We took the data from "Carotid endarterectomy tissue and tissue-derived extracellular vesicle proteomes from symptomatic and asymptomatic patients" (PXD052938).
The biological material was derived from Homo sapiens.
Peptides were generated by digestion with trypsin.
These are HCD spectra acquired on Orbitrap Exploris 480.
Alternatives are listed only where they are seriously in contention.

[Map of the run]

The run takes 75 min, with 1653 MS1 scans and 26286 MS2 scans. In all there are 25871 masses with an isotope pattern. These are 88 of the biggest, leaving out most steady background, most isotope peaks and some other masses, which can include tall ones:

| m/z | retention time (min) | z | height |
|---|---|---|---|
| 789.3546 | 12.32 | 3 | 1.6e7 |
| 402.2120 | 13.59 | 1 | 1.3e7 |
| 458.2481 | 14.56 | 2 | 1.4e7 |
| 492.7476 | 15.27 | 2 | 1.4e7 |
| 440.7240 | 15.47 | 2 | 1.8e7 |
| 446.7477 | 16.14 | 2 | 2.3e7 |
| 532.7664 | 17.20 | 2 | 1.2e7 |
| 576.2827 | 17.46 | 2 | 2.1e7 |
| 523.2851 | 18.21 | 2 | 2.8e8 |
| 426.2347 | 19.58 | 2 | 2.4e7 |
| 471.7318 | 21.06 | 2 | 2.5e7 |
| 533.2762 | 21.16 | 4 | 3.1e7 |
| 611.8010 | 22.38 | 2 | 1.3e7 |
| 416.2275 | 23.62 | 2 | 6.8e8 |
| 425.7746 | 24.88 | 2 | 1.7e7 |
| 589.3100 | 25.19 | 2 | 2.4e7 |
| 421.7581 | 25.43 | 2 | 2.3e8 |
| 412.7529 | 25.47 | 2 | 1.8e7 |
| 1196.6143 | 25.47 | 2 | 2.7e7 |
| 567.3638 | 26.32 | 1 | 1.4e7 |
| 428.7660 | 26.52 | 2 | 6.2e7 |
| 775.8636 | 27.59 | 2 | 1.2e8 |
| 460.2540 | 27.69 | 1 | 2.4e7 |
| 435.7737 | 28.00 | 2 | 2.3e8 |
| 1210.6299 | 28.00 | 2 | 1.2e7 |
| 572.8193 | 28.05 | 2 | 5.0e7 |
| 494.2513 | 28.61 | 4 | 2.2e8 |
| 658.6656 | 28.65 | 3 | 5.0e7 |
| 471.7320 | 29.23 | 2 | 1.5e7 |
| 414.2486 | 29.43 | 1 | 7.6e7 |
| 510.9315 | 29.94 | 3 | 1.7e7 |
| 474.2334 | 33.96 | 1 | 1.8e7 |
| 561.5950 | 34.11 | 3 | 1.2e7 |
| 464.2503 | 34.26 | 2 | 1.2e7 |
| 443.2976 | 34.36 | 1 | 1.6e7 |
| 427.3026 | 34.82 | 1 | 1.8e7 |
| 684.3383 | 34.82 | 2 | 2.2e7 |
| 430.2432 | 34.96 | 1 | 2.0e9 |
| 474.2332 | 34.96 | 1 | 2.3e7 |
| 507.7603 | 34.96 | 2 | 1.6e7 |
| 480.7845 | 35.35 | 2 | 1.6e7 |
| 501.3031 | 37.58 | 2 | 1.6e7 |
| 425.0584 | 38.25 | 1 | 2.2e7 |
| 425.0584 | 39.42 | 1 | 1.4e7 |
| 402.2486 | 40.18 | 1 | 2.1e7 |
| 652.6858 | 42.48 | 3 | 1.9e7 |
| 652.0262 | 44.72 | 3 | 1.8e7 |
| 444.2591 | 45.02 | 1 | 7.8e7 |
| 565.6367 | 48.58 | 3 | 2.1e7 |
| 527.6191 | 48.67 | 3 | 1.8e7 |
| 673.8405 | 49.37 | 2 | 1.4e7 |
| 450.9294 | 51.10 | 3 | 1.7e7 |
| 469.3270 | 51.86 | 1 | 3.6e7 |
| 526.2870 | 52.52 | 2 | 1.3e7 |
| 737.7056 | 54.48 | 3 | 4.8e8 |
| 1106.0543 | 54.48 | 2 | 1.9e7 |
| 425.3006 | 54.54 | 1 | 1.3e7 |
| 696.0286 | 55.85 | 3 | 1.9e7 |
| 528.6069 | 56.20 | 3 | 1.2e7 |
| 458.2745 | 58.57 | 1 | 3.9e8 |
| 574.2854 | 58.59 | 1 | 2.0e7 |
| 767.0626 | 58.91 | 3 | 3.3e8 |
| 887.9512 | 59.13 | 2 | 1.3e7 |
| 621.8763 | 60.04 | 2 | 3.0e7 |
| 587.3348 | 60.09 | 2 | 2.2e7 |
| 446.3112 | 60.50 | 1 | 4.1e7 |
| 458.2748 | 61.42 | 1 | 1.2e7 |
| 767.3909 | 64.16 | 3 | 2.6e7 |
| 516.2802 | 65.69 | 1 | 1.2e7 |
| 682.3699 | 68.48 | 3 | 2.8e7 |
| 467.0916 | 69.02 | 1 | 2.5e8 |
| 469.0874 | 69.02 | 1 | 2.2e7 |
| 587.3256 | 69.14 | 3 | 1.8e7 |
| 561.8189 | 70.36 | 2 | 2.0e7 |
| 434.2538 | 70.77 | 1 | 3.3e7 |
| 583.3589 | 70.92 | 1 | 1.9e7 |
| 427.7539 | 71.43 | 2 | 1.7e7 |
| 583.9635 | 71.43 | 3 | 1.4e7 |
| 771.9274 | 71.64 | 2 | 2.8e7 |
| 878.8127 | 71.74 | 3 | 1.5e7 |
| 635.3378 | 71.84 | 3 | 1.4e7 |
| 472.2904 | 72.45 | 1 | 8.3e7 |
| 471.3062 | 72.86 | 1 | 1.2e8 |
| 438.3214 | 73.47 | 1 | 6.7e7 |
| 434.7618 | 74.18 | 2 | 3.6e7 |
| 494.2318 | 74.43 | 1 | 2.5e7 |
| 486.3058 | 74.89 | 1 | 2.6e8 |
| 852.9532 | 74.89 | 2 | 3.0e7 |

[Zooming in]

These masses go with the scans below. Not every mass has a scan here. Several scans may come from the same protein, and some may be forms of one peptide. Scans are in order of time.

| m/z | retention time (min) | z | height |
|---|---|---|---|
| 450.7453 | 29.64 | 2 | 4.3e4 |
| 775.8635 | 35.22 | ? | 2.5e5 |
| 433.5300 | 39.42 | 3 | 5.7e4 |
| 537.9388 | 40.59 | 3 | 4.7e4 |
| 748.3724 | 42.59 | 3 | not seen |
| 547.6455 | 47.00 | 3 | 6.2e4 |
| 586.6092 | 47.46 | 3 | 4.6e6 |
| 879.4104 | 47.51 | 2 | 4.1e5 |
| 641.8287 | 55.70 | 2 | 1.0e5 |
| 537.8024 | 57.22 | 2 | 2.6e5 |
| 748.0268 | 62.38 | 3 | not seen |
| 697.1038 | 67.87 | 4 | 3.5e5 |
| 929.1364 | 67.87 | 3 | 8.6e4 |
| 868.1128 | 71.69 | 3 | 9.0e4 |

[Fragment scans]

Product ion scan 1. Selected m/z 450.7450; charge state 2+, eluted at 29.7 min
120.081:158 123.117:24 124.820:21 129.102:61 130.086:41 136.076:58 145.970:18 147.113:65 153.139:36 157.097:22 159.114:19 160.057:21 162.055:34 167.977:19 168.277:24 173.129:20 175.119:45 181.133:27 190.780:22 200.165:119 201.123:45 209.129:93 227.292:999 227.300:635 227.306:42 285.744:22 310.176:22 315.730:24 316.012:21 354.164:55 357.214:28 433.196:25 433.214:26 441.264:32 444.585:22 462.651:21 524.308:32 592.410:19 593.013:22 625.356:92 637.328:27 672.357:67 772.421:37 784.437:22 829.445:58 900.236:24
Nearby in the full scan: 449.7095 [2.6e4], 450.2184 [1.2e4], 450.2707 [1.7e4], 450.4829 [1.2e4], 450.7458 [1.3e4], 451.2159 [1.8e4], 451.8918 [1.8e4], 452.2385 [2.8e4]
Match: AGFTTIYK [near certain, 99%]
Peak labels: imm. F = 120.081 | y1-H2O = 129.102 | y1-NH3 = 130.086 | imm. Y = 136.076 | y1 = 147.113 | y2 = 310.176 | y4 = 524.308 | y5 = 625.356 | y6 = 772.421 | y7 = 829.445

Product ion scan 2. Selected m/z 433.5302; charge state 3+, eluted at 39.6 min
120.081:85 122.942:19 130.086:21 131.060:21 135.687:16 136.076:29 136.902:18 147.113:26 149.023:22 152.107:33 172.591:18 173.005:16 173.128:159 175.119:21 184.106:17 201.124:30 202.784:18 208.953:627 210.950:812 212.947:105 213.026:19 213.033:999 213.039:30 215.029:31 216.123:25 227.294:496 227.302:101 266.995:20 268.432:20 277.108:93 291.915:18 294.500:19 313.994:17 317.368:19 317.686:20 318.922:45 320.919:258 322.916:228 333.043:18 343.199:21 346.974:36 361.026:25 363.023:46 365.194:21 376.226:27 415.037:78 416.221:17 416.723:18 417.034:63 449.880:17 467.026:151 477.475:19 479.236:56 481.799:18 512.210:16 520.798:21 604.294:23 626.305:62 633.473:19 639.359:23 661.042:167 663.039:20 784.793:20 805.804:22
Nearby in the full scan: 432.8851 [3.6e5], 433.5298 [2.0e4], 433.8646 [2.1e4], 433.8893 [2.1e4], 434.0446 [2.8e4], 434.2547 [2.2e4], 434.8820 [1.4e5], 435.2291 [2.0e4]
Match: SLDGEGNFNW[+3.9949]R [toss-up, 40%]; or anything else [toss-up, 60%]
Peak labels: imm. F = 120.081 | a2 = 173.128 | y1 = 175.119 | b2 = 201.124 | y2 = 365.194 | y3 = 479.236 | y4 = 626.305

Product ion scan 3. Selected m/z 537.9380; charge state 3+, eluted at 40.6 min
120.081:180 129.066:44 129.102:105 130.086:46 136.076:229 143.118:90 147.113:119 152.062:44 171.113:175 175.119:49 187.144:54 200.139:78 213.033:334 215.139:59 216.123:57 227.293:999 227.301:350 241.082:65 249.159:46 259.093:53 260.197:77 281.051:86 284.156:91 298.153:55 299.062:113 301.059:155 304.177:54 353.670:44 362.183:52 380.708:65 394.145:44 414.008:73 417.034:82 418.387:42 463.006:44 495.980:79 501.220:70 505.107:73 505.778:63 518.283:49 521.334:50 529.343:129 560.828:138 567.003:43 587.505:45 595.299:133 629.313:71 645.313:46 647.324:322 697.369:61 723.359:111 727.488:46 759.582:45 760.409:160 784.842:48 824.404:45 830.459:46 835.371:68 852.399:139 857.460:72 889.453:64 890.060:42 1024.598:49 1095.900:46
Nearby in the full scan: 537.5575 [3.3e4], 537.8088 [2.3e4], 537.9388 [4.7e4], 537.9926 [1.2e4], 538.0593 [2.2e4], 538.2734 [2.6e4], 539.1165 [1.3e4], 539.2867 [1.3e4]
Match: FRYQQELEEEIK [near certain, 99%]
Peak labels: imm. F = 120.081 | y1-H2O = 129.102 | y1-NH3 = 130.086 | imm. Y = 136.076 | y1 = 147.113 | y2 = 260.197 | b4^2 = 298.153 | b2 = 304.177 | b5-NH3^2 = 353.670 | b5^2 = 362.183 | y6^2 = 380.708 | internal-ELEE = 501.220 | y4 = 518.283 | b4 = 595.299 | y5-H2O = 629.313 | y5 = 647.324 | b5 = 723.359 | y6 = 760.409 | a6 = 824.404 | b6-NH3 = 835.371 | b6 = 852.399 | y7 = 889.453

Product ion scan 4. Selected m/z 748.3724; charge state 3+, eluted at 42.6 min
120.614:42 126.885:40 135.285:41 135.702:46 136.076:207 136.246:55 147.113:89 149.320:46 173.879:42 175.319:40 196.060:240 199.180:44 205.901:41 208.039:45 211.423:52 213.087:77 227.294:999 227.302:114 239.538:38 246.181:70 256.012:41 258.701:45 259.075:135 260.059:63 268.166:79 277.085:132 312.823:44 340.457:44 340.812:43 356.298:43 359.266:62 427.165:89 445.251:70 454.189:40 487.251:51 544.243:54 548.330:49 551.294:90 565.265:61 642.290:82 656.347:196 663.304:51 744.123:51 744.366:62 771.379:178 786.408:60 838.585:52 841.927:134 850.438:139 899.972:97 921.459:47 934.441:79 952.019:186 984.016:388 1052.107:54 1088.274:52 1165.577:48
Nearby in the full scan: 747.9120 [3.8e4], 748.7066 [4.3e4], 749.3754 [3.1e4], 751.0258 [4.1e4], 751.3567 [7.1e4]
Match: EM[+15.9949]PAVQLDTQHM[+15.9949]GTDVVIVK [very likely, 90%]
Peak labels: y1 = 147.113 | b2-CH4SO = 213.087 | y2 = 246.181 | b2-H2O = 259.075 | internal-PAV = 268.166 | b2 = 277.085 | y3 = 359.266 | b4-H2O = 427.165 | b5 = 544.243 | y18^3 = 656.347 | y14^2 = 786.408 | y15-NH3^2 = 841.927 | y15^2 = 850.438 | y16^2 = 899.972 | y18-CH4SO^2 = 952.019 | y18^2 = 984.016

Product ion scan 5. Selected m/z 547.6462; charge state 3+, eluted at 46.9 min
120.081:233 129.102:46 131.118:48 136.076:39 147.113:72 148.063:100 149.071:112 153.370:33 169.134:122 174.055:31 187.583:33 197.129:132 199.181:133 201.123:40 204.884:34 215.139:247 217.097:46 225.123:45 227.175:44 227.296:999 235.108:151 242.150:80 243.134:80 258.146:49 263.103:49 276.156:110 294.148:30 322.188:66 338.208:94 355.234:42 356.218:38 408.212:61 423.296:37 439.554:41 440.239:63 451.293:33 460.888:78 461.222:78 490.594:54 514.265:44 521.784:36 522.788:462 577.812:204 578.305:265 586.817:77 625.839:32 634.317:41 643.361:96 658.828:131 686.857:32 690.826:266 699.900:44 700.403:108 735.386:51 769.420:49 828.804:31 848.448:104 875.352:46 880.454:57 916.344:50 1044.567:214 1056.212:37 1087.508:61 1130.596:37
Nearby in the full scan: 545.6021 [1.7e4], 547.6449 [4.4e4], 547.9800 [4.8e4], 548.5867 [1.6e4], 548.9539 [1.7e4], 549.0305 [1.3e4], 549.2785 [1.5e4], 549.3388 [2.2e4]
Match: ELLLQPVTISRN[+0.9840]EK [very likely, 90%]
Peak labels: y1-H2O = 129.102 | y1 = 147.113 | y3-NH3^2 = 187.583 | a2 = 215.139 | b2-H2O = 225.123 | b2 = 243.134 | y2-H2O = 258.146 | y2 = 276.156 | b3-H2O = 338.208 | internal-LLQ = 355.234 | b3 = 356.218 | b4-H2O = 451.293 | y9^2 = 522.788 | y10-H2O^2 = 577.812 | y10-NH3^2 = 578.305 | y10^2 = 586.817 | y5 = 634.317 | y11^2 = 643.361 | y12^2 = 699.900 | y7 = 848.448 | y9 = 1044.567

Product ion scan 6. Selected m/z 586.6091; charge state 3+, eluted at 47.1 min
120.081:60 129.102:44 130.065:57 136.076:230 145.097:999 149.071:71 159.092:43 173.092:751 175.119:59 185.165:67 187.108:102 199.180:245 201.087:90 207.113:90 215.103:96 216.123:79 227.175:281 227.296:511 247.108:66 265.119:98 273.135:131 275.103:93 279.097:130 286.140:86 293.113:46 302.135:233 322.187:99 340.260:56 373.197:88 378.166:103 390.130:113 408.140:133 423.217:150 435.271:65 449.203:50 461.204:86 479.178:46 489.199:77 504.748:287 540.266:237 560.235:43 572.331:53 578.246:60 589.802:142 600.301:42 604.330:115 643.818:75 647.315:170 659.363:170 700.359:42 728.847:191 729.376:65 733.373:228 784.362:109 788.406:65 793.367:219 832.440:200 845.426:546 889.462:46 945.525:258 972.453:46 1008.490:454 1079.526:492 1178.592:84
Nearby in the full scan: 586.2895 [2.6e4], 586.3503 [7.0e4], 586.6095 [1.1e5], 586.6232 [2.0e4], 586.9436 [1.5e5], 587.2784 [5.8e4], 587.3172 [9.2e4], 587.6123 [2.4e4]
Match: TAEYDVAYGESHLFR [near certain, 99%]
Peak labels: imm. F = 120.081 | imm. Y = 136.076 | a2 = 145.097 | b2 = 173.092 | y1 = 175.119 | internal-DV-CO = 187.108 | internal-AE = 201.087 | internal-DV = 215.103 | internal-EY-CO = 265.119 | internal-EY-H2O = 275.103 | internal-YD = 279.097 | internal-DVA = 286.140 | internal-EY = 293.113 | b3 = 302.135 | y2 = 322.187 | internal-YDV = 378.166 | internal-EYD-H2O = 390.130 | internal-EYD = 408.140 | y7^2 = 423.217 | y3 = 435.271 | internal-YDVA = 449.203 | internal-AEYD = 479.178 | y8^2 = 504.748 | y9^2 = 540.266 | y4 = 572.331 | y10^2 = 589.802 | y11^2 = 647.315 | y5 = 659.363 | y12^2 = 728.847 | y13-H2O^2 = 784.362 | y6 = 788.406 | y13^2 = 793.367 | y7 = 845.426 | y8 = 1008.490 | y9 = 1079.526 | y10 = 1178.592
Further peaks fit a co-eluting peptide: LLLVEGSIAEK [z=2] - b2 = 227.175 | b3 = 340.260 | y6 = 604.330 | y7 = 733.373 | y8 = 832.440 | y9 = 945.525

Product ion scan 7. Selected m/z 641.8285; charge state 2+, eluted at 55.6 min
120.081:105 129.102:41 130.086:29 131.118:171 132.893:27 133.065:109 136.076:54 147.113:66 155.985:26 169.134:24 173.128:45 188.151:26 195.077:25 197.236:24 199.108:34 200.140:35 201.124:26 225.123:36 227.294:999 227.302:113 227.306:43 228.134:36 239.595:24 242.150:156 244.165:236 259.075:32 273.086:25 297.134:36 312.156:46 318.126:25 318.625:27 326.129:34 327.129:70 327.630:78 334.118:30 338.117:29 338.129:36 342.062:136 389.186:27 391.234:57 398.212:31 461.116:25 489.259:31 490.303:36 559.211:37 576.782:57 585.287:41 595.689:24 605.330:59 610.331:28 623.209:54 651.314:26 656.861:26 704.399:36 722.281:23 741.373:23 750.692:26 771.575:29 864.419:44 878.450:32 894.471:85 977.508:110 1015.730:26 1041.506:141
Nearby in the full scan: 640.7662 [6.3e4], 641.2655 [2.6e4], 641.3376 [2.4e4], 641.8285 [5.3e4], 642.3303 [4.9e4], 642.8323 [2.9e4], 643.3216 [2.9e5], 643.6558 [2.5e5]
Match: LQM[+15.9949]W[+3.9949]VDVFPK [very likely, 90%]
Peak labels: imm. F = 120.081 | y1-H2O = 129.102 | y1-NH3 = 130.086 | y1 = 147.113 | b2-NH3 = 225.123 | b2 = 242.150 | y2 = 244.165 | b3 = 389.186 | y3 = 391.234 | y4 = 490.303 | y9^2 = 585.287 | y5 = 605.330 | y6 = 704.399 | y7 = 894.471 | y8-CH4SO = 977.508 | y8 = 1041.506

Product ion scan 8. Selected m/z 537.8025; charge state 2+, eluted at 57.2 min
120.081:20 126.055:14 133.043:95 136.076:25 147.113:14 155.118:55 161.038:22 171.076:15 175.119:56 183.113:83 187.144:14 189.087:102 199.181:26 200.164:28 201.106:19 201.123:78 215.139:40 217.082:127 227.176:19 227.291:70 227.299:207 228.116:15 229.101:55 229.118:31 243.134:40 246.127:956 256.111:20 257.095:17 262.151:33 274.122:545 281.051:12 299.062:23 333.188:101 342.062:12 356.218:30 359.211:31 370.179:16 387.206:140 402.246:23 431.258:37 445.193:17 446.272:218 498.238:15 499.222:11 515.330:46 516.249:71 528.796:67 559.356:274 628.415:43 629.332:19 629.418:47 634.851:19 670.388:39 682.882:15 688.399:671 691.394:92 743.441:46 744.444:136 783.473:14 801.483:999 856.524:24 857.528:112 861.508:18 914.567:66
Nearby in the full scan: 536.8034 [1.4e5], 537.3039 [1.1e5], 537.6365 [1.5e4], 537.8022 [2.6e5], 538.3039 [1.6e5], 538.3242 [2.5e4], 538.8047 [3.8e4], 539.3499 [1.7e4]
Match: C[+57.0215]LIEILASR [near certain, 99%]
Peak labels: a1 = 133.043 | y1 = 175.119 | internal-LI-CO = 199.181 | internal-IE-CO = 215.139 | internal-LI = 227.176 | internal-IE = 243.134 | a2 = 246.127 | b2-H2O = 256.111 | y2 = 262.151 | b2 = 274.122 | y3 = 333.188 | internal-LIE = 356.218 | a3 = 359.211 | b3 = 387.206 | y4 = 446.272 | b4-H2O = 498.238 | b4 = 516.249 | parent-H2O^2 = 528.796 | y5 = 559.356 | b5 = 629.332 | y6-H2O = 670.388 | y6 = 688.399 | y7-H2O = 783.473 | y7 = 801.483 | y8 = 914.567

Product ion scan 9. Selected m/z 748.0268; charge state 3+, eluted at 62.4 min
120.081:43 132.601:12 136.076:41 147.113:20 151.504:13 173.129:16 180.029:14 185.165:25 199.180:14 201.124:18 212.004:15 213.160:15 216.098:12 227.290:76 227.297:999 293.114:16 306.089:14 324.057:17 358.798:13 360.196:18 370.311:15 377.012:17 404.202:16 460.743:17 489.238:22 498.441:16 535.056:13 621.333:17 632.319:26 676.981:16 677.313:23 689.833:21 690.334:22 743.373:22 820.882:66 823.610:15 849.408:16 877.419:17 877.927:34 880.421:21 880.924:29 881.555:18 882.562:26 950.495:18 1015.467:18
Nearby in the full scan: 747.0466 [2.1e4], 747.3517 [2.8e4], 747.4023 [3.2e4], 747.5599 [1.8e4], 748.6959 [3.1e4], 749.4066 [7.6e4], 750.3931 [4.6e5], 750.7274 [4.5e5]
Match: VIM[+15.9949]ELFDN[+0.9840]DQVGKDEFLGR [very likely, 85%]; or anything else [long shot, 15%]
Peak labels: imm. F = 120.081 | a2 = 185.165 | b2 = 213.160 | b3 = 360.196 | b4 = 489.238 | y5 = 621.333 | y11^2 = 632.319 | y17^3 = 677.313 | y12^2 = 689.833 | y12^2 M+1 = 690.334 | y14^2 = 820.882 | y15^2 = 877.419 | y15^2 M+1 = 877.927 | y17^2 = 1015.467

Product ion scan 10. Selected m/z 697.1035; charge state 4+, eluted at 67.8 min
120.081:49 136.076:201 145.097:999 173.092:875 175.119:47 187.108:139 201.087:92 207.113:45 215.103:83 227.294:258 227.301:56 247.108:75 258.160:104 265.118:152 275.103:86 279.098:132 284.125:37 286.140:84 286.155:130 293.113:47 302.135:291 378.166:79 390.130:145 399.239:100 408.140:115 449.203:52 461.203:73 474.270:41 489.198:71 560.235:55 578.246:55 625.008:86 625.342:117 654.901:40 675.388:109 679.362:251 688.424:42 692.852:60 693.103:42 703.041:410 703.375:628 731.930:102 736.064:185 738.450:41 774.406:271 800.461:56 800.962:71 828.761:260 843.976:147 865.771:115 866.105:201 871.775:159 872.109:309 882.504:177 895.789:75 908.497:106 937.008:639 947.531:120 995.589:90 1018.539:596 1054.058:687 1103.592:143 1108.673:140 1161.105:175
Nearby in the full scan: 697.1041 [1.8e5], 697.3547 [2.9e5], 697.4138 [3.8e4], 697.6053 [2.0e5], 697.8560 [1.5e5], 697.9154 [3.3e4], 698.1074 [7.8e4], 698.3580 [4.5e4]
Compared with scan 6, the neutral mass is about 1027.58 Da heavier. Shared peaks include scan 6's b2, b3 and y1. Shifted by that mass, divided by the ion's charge: scan 6's y7^2 to 937.008 (y16^2 here), y8^2 to 1018.539 (y17^2 here), y9^2 to 1054.058 (y18^2 here), y10^2 to 1103.592 (y19^2 here), y11^2 to 1161.105 (y20^2 here).
Match: TAEYDVAYGESHLFRVPSYQALLR [near certain, 99%]
Peak labels: imm. F = 120.081 | imm. Y = 136.076 | a2 = 145.097 | b2 = 173.092 | y1 = 175.119 | internal-DV-CO = 187.108 | internal-AE = 201.087 | internal-DV = 215.103 | internal-EY-CO = 265.118 | internal-EY-H2O = 275.103 | internal-YD = 279.098 | b3-H2O = 284.125 | internal-DVA = 286.140 | internal-EY = 293.113 | b3 = 302.135 | internal-YDV = 378.166 | internal-EYD-H2O = 390.130 | internal-EYD = 408.140 | internal-YDVA = 449.203 | y8^2 = 474.270 | y16^3 = 625.008 | y16^3 M+1 = 625.342 | y11^2 = 675.388 | y17^3 = 679.362 | parent-NH3^4 = 692.852 | parent-NH3^4 M+1 = 693.103 | y18^3 = 703.041 | y18^3 M+1 = 703.375 | y12^2 = 731.930 | y19^3 = 736.064 | y20^3 = 774.406 | y13^2 = 800.461 | y13^2 M+1 = 800.962 | y21^3 = 828.761 | y14^2 = 843.976 | y22^3 = 871.775 | y22^3 M+1 = 872.109 | y15^2 = 908.497 | y16^2 = 937.008 | y8 = 947.531 | y17^2 = 1018.539 | y18^2 = 1054.058 | y19^2 = 1103.592 | y20^2 = 1161.105
Further peaks fit a co-eluting peptide: WVLIGSPLVGQPK [z=2] - b2 = 286.155 | b3 = 399.239 | y7 = 738.450 | y9 = 882.504 | y10 = 995.589 | y11 = 1108.673

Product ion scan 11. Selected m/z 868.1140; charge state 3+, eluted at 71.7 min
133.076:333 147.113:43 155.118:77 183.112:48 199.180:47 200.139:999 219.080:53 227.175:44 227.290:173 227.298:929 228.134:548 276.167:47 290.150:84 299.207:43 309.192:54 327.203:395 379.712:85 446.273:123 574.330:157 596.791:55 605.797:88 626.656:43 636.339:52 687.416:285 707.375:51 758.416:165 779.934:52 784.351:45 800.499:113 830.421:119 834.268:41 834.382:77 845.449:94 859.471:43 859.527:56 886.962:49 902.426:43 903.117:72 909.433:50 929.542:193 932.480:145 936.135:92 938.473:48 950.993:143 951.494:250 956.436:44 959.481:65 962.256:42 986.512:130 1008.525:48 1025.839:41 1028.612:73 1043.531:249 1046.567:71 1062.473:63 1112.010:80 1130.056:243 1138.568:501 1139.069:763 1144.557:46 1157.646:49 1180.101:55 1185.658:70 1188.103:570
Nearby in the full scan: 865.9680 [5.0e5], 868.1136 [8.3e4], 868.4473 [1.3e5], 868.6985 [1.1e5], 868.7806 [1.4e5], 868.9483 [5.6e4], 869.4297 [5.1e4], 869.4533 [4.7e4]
Match: NLVW[+3.9949]NAGALHYSDEVEIIQGLTR [very likely, 90%]
Peak labels: internal-II-CO = 199.180 | a2 = 200.139 | internal-II = 227.175 | b2 = 228.134 | y2 = 276.167 | internal-VW[+3.9949] = 290.150 | a3 = 299.207 | b3-H2O = 309.192 | b3 = 327.203 | y4 = 446.273 | y5 = 574.330 | y6 = 687.416 | y7 = 800.499 | b8 = 830.421 | y15^2 = 886.962 | y8 = 929.542 | y17^2 = 950.993 | y17^2 M+1 = 951.494 | y18^2 = 986.512 | y9 = 1028.612 | y19^2 = 1043.531 | y20-NH3^2 = 1130.056 | y20^2 = 1138.568 | y20^2 M+1 = 1139.069 | y10 = 1157.646 | y21^2 = 1188.103

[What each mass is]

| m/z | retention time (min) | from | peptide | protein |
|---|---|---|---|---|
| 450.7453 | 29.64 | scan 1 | AGFTTIYK | LGI1 |
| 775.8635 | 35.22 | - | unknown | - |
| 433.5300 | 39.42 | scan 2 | SLDGEGNFNW[+3.9949]R (only a guess) | MYOF, if the peptide is right |
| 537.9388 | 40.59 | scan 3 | FRYQQELEEEIK | ATL3 |
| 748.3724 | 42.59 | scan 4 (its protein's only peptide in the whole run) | EM[+15.9949]PAVQLDTQHM[+15.9949]GTDVVIVK | SPRYD7 (rests on one peptide) |
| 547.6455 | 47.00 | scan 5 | ELLLQPVTISRN[+0.9840]EK | ARPC4 |
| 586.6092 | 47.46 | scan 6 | TAEYDVAYGESHLFR | COL6A1 |
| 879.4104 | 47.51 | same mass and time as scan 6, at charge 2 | TAEYDVAYGESHLFR | COL6A1 |
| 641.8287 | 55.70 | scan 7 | LQM[+15.9949]W[+3.9949]VDVFPK | MYOF |
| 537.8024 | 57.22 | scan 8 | C[+57.0215]LIEILASR | ANXA6 (or a close relative) |
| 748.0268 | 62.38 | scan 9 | VIM[+15.9949]ELFDN[+0.9840]DQVGKDEFLGR | MYOF |
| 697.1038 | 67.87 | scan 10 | TAEYDVAYGESHLFRVPSYQALLR | COL6A1 |
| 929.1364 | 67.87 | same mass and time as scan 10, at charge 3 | TAEYDVAYGESHLFRVPSYQALLR | COL6A1 |
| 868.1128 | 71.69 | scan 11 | NLVW[+3.9949]NAGALHYSDEVEIIQGLTR | COL6A1 |

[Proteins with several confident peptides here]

- Scans 6, 10 and 11: 3 peptides of Collagen alpha-1(VI) chain (COL6A1, P12109). These scans cover residues 83-105 and 991-1014 of its 1028 residues.
- Scans 7 and 9: 2 peptides of Myoferlin (MYOF, Q9NZM1). These scans cover residues 1211-1229 and 1760-1769 of its 2061 residues. Scan 2 may belong here too.